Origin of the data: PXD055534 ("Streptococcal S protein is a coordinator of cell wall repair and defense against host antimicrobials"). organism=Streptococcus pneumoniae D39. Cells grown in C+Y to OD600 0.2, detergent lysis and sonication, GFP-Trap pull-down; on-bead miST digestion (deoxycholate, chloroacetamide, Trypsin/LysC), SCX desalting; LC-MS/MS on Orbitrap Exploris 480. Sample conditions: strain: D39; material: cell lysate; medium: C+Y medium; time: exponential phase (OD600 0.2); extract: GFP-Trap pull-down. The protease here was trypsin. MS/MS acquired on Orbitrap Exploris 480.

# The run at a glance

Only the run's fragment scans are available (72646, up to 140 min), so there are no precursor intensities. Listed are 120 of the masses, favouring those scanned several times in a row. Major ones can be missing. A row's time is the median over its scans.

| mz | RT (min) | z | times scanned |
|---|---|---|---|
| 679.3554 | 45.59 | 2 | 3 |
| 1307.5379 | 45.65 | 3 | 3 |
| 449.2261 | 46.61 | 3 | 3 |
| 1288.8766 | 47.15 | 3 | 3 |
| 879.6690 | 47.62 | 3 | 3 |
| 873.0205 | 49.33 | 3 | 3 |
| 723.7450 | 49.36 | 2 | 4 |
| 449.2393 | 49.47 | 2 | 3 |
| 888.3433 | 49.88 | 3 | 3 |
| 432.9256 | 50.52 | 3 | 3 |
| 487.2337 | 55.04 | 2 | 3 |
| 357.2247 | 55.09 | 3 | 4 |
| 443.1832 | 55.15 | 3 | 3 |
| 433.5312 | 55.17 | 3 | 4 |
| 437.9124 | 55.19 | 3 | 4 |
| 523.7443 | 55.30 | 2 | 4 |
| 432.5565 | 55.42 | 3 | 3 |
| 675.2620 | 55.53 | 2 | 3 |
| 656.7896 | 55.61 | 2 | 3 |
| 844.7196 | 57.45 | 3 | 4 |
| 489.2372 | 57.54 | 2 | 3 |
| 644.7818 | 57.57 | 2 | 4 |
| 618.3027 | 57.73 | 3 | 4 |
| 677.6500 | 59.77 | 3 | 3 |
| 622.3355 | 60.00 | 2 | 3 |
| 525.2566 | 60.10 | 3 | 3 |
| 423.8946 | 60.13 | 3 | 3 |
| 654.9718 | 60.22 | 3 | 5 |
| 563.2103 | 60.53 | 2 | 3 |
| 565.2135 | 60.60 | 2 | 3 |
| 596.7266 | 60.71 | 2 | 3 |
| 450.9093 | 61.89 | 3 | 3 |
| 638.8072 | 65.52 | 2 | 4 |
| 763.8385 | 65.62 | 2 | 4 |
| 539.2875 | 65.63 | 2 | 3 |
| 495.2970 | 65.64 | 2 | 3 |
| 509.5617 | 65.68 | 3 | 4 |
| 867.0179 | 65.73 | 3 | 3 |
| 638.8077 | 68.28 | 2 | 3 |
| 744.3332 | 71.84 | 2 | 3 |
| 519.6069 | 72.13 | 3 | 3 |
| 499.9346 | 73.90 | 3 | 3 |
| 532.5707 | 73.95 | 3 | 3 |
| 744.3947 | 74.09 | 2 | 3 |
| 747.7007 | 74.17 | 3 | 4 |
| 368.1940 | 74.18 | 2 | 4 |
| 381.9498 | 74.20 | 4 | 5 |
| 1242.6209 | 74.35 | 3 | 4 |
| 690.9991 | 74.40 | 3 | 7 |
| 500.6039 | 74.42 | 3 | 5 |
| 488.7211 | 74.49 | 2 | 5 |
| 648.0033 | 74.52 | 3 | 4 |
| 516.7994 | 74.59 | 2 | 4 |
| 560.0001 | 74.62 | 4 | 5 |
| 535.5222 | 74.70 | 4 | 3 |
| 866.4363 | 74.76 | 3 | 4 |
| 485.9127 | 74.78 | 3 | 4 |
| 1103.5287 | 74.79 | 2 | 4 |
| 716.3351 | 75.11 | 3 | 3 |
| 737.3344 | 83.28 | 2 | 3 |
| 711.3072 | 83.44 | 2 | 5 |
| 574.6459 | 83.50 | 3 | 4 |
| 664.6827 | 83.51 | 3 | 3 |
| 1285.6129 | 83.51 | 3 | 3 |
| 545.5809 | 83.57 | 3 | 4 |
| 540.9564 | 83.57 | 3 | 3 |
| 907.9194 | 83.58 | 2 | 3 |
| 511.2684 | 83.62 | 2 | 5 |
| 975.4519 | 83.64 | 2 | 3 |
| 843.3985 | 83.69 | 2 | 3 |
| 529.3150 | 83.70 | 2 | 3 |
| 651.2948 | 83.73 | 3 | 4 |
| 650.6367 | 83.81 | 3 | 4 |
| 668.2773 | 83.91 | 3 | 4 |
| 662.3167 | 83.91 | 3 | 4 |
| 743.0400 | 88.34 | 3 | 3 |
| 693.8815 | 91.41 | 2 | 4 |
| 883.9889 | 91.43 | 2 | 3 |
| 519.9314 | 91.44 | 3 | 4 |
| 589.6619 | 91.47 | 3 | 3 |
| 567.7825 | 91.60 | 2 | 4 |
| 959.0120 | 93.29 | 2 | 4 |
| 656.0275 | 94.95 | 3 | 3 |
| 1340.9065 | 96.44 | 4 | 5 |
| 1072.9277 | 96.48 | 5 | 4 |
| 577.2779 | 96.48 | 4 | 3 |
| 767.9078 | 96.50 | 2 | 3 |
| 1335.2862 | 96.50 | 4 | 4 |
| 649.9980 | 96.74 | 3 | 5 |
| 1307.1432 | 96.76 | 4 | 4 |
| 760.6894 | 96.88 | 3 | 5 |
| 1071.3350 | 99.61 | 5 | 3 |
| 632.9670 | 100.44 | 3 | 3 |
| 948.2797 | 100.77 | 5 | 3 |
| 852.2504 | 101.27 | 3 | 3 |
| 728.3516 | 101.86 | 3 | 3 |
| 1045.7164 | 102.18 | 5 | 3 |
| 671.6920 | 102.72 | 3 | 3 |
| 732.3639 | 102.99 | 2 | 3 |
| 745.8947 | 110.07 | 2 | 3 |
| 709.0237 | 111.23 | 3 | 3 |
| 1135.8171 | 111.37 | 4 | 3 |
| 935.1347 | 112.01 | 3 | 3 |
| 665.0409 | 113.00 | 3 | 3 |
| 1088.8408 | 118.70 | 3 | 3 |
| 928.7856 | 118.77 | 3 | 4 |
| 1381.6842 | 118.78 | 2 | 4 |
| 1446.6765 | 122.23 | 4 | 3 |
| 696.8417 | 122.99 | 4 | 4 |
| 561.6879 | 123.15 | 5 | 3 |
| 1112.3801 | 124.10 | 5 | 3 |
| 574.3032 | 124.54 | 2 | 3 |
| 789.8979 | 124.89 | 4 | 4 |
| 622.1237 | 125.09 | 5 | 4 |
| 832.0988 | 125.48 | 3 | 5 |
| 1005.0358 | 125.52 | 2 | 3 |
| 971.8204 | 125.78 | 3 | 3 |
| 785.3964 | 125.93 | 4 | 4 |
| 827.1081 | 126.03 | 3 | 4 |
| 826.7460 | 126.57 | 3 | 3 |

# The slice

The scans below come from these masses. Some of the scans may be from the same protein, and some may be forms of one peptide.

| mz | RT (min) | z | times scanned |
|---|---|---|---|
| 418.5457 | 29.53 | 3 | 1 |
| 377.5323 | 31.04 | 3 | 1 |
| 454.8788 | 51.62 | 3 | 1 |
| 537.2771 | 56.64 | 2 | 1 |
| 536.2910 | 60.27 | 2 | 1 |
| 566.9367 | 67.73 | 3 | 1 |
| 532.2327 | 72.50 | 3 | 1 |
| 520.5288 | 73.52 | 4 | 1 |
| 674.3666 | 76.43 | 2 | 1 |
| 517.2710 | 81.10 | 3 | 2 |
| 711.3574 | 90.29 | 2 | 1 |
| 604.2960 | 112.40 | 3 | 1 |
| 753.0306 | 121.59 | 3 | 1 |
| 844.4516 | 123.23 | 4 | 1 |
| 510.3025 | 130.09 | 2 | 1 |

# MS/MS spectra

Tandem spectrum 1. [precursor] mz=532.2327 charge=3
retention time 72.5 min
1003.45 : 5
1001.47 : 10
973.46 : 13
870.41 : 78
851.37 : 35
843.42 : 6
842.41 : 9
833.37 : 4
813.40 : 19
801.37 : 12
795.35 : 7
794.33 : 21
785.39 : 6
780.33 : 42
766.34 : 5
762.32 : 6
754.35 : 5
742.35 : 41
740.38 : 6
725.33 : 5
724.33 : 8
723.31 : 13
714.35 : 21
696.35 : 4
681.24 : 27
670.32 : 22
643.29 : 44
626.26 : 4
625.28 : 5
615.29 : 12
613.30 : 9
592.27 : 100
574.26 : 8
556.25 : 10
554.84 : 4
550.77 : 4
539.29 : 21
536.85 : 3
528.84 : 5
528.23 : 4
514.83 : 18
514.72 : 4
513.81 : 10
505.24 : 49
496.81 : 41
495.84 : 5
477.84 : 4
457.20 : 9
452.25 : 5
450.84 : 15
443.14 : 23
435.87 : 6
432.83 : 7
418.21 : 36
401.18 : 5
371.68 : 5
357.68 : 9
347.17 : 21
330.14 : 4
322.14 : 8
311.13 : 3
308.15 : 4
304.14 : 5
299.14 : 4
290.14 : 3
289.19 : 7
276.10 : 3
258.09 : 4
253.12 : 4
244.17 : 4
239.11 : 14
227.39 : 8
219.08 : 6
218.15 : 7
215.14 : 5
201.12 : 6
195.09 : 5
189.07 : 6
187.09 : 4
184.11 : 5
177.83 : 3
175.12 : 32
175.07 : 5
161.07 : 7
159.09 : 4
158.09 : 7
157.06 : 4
Top hit: THPDDDIMMSYAAK, good
Protein: Class I glutamine amidotransferase, putative (SPD_0974, A0A0H2ZRF7)
Matched peaks: 681.24 b6, 670.32 y6, 539.29 y5, 794.33 b7, 239.11 b2, 801.37 y7, 289.19 y3, 218.15 y2, 201.12 y2-NH3, 766.34 a7, 452.25 y4

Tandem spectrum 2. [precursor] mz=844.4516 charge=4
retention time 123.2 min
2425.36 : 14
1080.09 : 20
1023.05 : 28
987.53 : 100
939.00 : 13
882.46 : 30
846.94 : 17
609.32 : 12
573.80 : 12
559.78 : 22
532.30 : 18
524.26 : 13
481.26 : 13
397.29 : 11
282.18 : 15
Top hit: APNGQALHTVEVLAPLALNQEYTLAIDSNRR, good
Protein: Alanine--tRNA ligase (alaS, Q04JW5)
Matched peaks: 987.53 y17++, 882.46 y15++, 1023.05 y18++, 559.78 b11++, 532.30 y4, 846.94 y14++, 282.18 int. LAP, 939.00 y16++, 609.32 b12++

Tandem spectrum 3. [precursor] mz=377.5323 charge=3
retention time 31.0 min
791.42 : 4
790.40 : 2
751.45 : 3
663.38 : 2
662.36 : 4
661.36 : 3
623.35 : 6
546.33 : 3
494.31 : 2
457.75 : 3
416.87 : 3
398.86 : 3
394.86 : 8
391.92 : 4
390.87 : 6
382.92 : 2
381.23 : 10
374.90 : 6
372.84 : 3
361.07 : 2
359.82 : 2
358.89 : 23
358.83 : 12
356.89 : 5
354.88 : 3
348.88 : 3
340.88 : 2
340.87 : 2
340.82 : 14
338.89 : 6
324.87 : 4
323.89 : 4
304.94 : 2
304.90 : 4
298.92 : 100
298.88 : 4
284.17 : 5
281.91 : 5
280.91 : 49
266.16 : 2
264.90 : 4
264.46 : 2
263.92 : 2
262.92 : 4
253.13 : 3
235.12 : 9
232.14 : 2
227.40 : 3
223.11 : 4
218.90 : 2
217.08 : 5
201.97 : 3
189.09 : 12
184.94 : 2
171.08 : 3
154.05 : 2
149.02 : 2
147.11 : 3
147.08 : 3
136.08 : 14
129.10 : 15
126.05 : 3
Top hit: SEYKELPHK, good
Protein: Alanine--tRNA ligase (alaS, Q04JW5)
Matched peaks: 129.10 y1-H2O, 136.08 immonium Y, 189.09 a2, 381.23 y3, 623.35 y5, 284.17 y2, 217.08 b2, 147.11 y1, 751.45 y6, 457.75 y7++, 266.16 y2-H2O, 494.31 y4

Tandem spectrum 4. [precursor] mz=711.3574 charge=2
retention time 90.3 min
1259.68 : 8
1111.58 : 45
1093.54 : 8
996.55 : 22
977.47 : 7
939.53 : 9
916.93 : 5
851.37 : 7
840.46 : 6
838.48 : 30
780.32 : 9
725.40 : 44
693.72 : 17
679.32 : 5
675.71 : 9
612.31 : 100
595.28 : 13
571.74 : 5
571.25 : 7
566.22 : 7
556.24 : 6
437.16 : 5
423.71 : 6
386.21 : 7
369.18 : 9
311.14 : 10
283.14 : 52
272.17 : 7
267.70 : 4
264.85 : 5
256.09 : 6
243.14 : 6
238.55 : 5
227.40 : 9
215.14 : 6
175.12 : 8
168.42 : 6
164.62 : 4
Top hit: YFDGTIIPENPR, firm
Protein: Alanine--tRNA ligase (alaS, Q04JW5)
Matched peaks: 612.31 y5, 283.14 a2, 1111.58 y10, 725.40 y6, 838.48 y7, 996.55 y9, 595.28 y5-NH3, 311.14 b2, 369.18 y3-NH3, 939.53 y8, 175.12 y1, 566.22 b5-H2O, 386.21 y3, 272.17 y2, 215.14 int. TI, 679.32 b6-H2O

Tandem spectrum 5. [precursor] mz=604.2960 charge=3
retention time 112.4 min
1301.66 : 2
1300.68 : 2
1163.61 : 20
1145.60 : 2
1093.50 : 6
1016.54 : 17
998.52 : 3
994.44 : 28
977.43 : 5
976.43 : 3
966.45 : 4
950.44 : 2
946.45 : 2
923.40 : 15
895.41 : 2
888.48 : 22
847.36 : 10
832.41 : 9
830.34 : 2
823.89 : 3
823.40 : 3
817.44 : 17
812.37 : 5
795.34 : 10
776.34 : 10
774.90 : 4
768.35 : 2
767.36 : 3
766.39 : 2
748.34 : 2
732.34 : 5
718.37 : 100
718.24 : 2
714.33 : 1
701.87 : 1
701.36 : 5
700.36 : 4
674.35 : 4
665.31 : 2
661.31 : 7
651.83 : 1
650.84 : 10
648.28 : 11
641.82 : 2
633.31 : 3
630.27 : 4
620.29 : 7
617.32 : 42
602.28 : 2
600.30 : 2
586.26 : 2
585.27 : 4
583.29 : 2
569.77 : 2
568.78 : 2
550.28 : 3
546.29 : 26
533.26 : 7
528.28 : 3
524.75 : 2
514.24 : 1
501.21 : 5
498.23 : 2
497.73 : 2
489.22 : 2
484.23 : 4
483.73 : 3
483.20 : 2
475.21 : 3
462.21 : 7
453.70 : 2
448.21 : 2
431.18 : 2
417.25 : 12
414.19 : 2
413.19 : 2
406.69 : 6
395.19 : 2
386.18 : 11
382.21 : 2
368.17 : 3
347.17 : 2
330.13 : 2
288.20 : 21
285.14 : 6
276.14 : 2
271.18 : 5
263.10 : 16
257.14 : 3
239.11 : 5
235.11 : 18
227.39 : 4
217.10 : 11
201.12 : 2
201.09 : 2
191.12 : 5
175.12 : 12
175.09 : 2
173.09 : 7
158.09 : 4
Top hit: FDFTHFQAVTAEELR, firm
Protein: Alanine--tRNA ligase (alaS, Q04JW5)
Matched peaks: 718.37 y6, 617.32 y5, 994.44 b8, 546.29 y4, 888.48 y8, 288.20 y2, 1163.61 y10, 235.11 a2, 817.44 y7, 1016.54 y9, 263.10 b2, 923.40 b7, 175.12 y1, 417.25 y3, 648.28 b5, 386.18 int. FTH, 650.84 y11++, 795.34 b6, 832.41 y14++, 173.09 int. TA, 462.21 b7++, 620.29 a5, 1093.50 b9, 285.14 int. HF, 501.21 int. DFTH, 701.36 y12++, 239.11 int. TH, 271.18 y2-NH3, 700.36 y6-H2O, 484.23 int. HFQA, 158.09 y1-NH3, 774.90 y13++, 630.27 b5-H2O, 966.45 a8, 368.17 int. FTH-H2O, 528.28 y4-H2O, 257.14 int. HF-CO, 823.89 y14-NH3++, 998.52 y9-H2O, 823.40 y14-H2O++, 976.43 b8-H2O, 895.41 a7, 413.19 int. HFQ, 201.09 int. AE, 498.23 b8++ 13C, 1300.68 y11, 431.18 int. TAEE, 276.14 int. FQ, 497.73 b8++, 330.13 int. AEE, 347.17 int. FQA, 641.82 y11-H2O++, 766.39 y13-NH3++, 600.30 y5-NH3, 453.70 b7-NH3++, 1145.60 y10-H2O, 201.12 int. VT, 514.24 int. THFQ

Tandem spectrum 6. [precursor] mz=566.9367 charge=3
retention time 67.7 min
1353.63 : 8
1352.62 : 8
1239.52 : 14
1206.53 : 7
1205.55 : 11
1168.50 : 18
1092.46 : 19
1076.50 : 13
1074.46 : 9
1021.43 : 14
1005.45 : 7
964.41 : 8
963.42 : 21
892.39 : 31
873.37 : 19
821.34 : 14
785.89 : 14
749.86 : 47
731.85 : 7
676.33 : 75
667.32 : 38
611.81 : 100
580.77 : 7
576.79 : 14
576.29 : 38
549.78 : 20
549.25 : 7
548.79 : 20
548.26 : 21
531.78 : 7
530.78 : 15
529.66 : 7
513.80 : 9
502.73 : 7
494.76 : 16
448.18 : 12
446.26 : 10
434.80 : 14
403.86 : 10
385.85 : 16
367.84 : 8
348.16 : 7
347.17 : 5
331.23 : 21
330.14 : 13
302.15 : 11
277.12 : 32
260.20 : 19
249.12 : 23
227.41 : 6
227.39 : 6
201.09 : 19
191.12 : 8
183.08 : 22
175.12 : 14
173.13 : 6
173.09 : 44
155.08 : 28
Top hit: EAFEAYREQEDALK, firm
Protein: Alanine--tRNA ligase (alaS, Q04JW5)
Matched peaks: 611.81 y10++, 676.33 y11++, 749.86 y12++, 173.09 a2, 667.32 y11-H2O++, 576.29 y9++, 277.12 int. FE, 249.12 int. FE-CO, 183.08 b2-H2O, 331.23 y3, 260.20 y2, 201.09 b2, 494.76 y8++, 330.14 b3-H2O, 446.26 y4, 348.16 b3

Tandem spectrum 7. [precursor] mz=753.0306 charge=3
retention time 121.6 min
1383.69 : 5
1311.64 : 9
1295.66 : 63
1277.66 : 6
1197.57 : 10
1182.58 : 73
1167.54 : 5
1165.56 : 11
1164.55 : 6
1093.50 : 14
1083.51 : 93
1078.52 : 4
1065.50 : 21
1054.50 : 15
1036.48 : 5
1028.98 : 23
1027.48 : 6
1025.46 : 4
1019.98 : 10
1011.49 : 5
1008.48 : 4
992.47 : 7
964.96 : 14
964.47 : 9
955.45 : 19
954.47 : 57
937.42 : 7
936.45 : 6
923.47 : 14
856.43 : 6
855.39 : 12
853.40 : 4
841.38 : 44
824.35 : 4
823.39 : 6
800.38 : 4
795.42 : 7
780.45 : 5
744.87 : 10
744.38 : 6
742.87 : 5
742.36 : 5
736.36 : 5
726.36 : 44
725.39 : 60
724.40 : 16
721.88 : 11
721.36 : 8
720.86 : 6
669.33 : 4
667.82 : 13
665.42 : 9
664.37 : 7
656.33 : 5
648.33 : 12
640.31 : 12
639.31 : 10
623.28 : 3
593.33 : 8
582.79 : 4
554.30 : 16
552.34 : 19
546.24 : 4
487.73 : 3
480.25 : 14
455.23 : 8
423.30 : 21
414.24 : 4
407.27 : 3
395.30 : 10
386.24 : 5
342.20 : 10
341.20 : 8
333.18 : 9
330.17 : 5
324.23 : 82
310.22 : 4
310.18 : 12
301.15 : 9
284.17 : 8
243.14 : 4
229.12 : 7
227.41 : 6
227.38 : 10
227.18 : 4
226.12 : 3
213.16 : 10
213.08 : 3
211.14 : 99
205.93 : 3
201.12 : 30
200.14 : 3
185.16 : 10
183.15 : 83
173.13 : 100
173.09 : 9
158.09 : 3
Top hit: TVETDIDTAKEMGAMALFGEK, firm
Protein: Alanine--tRNA ligase (alaS, Q04JW5)
Matched peaks: 173.13 a2, 201.12 b2, 1028.98 y19++, 955.45 y18-H2O++, 1054.50 y10, 923.47 y9, 480.25 y4, 667.82 b12++, 1165.56 y11-H2O, 1019.98 y19-H2O++, 333.18 y3, 964.47 y18++, 1311.64 y12, 593.33 y5, 664.37 y6, 795.42 y7, 856.43 y16++, 742.36 y14++, 330.17 b3, 656.33 y12++, 546.24 b5, 1078.52 y20++

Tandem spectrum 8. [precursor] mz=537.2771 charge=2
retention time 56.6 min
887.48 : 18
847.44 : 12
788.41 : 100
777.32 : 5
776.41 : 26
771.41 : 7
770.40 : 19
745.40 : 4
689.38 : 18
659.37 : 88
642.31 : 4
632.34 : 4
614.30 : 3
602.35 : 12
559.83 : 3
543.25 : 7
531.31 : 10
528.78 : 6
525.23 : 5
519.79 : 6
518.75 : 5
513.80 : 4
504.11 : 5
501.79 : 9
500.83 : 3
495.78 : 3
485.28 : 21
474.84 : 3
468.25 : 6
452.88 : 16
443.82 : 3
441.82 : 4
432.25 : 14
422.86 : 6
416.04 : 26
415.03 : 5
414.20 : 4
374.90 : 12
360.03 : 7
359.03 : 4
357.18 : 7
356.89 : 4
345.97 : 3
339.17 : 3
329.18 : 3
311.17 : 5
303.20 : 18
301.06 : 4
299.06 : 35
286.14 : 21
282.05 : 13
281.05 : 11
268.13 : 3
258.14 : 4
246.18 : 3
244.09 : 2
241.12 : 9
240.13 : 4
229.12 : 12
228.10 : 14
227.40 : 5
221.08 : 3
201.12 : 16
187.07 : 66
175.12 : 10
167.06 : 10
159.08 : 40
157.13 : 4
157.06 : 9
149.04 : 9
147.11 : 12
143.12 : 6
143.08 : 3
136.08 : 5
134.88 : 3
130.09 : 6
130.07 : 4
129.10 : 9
Top hit: DAVEGAVEGVK, firm
Protein: UPF0337 protein SP_1805 (SP_1805, Q97P39)
Matched peaks: 788.41 y8, 659.37 y7, 187.07 b2, 159.08 a2, 286.14 b3, 770.40 y8-H2O, 887.48 y9, 303.20 y3, 201.12 int. VE-CO, 432.25 y4, 229.12 int. VE, 147.11 y1, 602.35 y6, 531.31 y5, 129.10 y1-H2O, 357.18 int. AVEG, 130.09 y1-NH3, 525.23 b6-H2O, 258.14 a3, 642.31 b7, 268.13 b3-H2O, 246.18 y2

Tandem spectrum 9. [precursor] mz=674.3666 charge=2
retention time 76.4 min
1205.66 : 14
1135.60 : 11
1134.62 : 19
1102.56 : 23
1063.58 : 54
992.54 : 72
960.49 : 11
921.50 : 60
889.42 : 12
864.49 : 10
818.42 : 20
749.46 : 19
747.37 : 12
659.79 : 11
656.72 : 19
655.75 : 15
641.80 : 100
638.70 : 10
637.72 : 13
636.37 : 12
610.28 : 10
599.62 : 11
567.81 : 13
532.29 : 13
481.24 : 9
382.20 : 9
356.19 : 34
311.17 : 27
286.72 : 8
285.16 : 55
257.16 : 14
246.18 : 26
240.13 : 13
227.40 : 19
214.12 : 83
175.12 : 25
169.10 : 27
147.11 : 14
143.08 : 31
Top hit: AAAAAAGDIFKDVK, firm
Protein: Alanine--tRNA ligase (alaS, Q04JW5)
Matched peaks: 214.12 b3, 992.54 y9, 921.50 y8, 285.16 b4, 1063.58 y10, 356.19 b5, 143.08 b2, 246.18 y2, 1102.56 b12, 749.46 y6, 1134.62 y11, 147.11 y1, 257.16 a4, 1205.66 y12, 567.81 y11++, 532.29 y10++, 636.37 y5, 864.49 y7

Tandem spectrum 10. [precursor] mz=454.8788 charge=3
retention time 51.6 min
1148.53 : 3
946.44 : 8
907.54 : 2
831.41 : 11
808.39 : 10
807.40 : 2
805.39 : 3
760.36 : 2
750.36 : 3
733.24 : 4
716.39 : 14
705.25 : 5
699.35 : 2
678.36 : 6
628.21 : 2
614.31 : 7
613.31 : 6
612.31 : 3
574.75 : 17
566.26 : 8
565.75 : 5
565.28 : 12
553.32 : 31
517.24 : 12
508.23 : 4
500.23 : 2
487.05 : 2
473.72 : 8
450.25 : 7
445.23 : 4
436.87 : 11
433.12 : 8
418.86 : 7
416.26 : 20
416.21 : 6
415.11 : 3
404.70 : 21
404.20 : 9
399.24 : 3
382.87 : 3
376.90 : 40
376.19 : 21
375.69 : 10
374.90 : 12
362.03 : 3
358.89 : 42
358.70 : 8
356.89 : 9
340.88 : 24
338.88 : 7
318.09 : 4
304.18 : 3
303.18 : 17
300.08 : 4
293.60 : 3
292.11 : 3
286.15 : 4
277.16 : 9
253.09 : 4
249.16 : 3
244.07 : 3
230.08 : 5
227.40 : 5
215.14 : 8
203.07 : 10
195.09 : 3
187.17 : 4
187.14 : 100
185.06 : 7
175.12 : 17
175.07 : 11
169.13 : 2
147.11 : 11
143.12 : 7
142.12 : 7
Top hit: TIDSDDYHLQR, firm
Protein: Class I glutamine amidotransferase, putative (SPD_0974, A0A0H2ZRF7)
Matched peaks: 187.14 a2, 553.32 y4, 416.26 y3, 175.12 y1, 303.18 y2, 574.75 y9++, 716.39 y5, 517.24 y8++, 831.41 y6, 175.07 int. DS-CO, 203.07 int. DS, 277.16 y4++, 946.44 y7, 358.70 y5++, 433.12 int. DSDD, 473.72 y7++, 215.14 b2, 185.06 int. DS-H2O, 416.21 y6++, 565.75 y9-H2O++, 286.15 y2-NH3, 508.23 y8-H2O++, 399.24 y3-NH3, 699.35 y5-NH3

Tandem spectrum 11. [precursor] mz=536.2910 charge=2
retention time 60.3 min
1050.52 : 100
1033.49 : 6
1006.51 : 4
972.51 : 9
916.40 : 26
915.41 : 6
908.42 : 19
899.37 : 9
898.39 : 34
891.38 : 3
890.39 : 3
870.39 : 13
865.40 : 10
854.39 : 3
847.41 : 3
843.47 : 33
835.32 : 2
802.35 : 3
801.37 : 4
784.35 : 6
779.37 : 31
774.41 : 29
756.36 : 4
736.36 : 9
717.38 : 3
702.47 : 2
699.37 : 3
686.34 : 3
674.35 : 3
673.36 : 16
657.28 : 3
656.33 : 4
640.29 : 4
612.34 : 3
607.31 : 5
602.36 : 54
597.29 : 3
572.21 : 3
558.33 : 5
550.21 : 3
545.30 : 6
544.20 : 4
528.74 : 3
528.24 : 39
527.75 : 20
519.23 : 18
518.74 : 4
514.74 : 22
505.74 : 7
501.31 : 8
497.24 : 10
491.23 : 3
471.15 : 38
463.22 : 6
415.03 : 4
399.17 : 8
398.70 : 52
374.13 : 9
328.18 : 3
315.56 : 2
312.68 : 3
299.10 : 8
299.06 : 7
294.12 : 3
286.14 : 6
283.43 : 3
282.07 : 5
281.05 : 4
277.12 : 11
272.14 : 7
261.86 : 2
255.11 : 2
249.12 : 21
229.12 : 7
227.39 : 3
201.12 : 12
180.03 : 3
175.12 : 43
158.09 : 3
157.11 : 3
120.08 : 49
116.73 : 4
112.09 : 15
Top hit: VEGLQEQLR, good
Protein: Alanine--tRNA ligase (alaS, Q04JW5)
Matched peaks: 175.12 y1, 843.47 y7, 673.36 y5, 112.09 immonium R-NH3, 201.12 a2, 972.51 y8, 229.12 b2, 545.30 y4, 286.14 b3, 158.09 y1-NH3, 328.18 y5-H2O++, 157.11 y1-H2O

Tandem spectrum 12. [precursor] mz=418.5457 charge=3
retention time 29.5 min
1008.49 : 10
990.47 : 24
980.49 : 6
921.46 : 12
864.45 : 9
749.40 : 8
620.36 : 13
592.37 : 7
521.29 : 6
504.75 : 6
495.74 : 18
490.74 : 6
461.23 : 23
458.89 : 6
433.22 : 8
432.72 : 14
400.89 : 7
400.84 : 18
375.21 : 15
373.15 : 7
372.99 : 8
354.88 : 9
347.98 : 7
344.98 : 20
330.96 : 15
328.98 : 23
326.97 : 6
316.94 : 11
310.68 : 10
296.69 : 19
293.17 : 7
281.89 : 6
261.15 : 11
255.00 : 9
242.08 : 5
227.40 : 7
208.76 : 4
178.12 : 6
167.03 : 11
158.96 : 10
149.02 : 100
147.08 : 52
Top hit: unidentified

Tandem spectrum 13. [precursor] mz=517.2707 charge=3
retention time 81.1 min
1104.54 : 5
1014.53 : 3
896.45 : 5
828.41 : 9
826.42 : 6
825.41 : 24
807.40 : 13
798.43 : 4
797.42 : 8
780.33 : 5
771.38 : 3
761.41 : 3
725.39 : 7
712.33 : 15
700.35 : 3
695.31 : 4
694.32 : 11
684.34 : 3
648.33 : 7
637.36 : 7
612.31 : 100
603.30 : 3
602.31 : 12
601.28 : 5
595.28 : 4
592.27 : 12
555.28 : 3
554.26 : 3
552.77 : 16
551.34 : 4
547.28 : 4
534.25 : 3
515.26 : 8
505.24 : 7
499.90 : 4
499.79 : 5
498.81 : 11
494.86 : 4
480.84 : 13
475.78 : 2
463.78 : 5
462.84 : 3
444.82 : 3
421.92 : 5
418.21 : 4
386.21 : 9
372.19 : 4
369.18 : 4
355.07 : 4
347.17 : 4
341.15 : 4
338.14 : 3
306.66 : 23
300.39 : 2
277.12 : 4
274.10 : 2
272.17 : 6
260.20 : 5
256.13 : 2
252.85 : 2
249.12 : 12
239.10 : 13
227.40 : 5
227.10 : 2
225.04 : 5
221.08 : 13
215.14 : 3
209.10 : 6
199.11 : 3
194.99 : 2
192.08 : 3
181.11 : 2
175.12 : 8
Against scan 4, this peptide measures about 128.09 Da heavier. Recurring here: scan 4's y1, y2, y3, y5 and y6.
Top hit: KYFDGTIIPENPR, firm
Protein: Alanine--tRNA ligase (alaS, Q04JW5)
Matched peaks: 612.31 y5, 825.41 b7, 306.66 y5++, 712.33 b6, 807.40 b7-H2O, 249.12 y4-H2O++, 694.32 b6-H2O, 386.21 y3, 797.42 a7, 175.12 y1, 515.26 y4, 725.39 y6, 272.17 y2, 595.28 y5-NH3, 547.28 y10-H2O++, 341.15 int. PEN, 199.11 int. PE-CO, 554.26 b4, 215.14 int. TI, 684.34 a6, 274.10 int. DGT, 227.10 int. PE

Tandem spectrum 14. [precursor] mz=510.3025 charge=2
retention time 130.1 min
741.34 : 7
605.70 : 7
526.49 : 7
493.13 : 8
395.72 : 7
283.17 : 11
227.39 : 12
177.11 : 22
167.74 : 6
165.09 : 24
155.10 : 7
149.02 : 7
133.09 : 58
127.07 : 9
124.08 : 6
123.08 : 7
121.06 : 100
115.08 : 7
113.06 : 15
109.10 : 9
Top hit: unassigned

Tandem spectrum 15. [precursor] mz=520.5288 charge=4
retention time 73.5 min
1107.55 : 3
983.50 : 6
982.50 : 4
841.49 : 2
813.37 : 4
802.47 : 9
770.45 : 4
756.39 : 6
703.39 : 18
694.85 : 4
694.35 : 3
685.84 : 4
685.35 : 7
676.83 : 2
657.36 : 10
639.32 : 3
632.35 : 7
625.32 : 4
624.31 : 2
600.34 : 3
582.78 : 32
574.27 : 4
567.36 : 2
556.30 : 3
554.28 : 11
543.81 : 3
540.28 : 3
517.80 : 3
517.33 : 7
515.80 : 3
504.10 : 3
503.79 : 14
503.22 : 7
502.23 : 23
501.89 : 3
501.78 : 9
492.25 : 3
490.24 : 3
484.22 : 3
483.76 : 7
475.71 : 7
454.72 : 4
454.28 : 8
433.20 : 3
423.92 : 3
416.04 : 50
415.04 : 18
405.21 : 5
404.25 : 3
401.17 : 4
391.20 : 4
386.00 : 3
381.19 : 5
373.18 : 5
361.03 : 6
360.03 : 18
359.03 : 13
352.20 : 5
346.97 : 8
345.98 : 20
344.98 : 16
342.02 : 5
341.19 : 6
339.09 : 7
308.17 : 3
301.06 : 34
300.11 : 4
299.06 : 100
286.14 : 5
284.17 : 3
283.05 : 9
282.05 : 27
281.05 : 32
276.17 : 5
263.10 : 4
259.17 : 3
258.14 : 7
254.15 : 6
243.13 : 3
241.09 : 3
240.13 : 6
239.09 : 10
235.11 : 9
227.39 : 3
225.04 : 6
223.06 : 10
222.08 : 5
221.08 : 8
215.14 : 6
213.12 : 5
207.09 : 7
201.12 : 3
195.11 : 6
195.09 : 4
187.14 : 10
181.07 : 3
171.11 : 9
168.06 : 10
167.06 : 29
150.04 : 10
Top hit: TLHSGQHFAQGIVADLKEK, firm
Protein: Alanine--tRNA ligase (alaS, Q04JW5)
Matched peaks: 582.78 b11++, 703.39 y6, 554.28 b10++, 187.14 a2, 802.47 y7, 258.14 y2-H2O, 632.35 y5, 517.33 y4, 215.14 b2, 352.20 b3, 381.19 b7++, 574.27 b11-NH3++, 454.72 b8++, 639.32 b12++, 259.17 y4++, 490.24 b9++, 404.25 y3, 1107.55 b10, 308.17 y5-NH3++, 624.31 b6

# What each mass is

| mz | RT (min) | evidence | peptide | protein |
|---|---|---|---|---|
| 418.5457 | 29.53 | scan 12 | unlabelled | - |
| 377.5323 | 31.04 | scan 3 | SEYKELPHK | alaS |
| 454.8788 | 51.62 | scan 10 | TIDSDDYHLQR | Class I glutamine amidotransferase, putative (A0A0H2ZRF7) |
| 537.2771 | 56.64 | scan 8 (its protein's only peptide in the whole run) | DAVEGAVEGVK | SP_1805 (rests on one peptide) |
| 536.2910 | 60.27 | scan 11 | VEGLQEQLR | alaS |
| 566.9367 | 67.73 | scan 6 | EAFEAYREQEDALK | alaS |
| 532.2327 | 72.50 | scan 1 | THPDDDIMMSYAAK | Class I glutamine amidotransferase, putative (A0A0H2ZRF7) |
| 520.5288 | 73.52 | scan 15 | TLHSGQHFAQGIVADLKEK | alaS |
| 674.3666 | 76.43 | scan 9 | AAAAAAGDIFKDVK | alaS |
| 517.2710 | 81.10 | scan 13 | KYFDGTIIPENPR | alaS |
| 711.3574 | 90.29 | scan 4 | YFDGTIIPENPR | alaS |
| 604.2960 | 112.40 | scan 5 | FDFTHFQAVTAEELR | alaS |
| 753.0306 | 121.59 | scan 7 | TVETDIDTAKEMGAMALFGEK | alaS |
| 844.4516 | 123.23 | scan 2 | APNGQALHTVEVLAPLALNQEYTLAIDSNRR | alaS |
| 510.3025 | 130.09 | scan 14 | unlabelled | - |

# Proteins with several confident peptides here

- Scans 1 and 10: 2 peptides of Class I glutamine amidotransferase, putative (SPD_0974, A0A0H2ZRF7). These scans cover residues 14-27 and 79-89 of its 229 residues.
- Scans 2, 3, 4, 5, 6, 7, 9, 11, 13 and 15: 10 peptides of Alanine--tRNA ligase (alaS, Q04JW5). These scans cover residues 50-62, 218-226, 366-384, 530-560, 599-613, 631-651, 705-718, 736-744 and 757-770 of its 872 residues.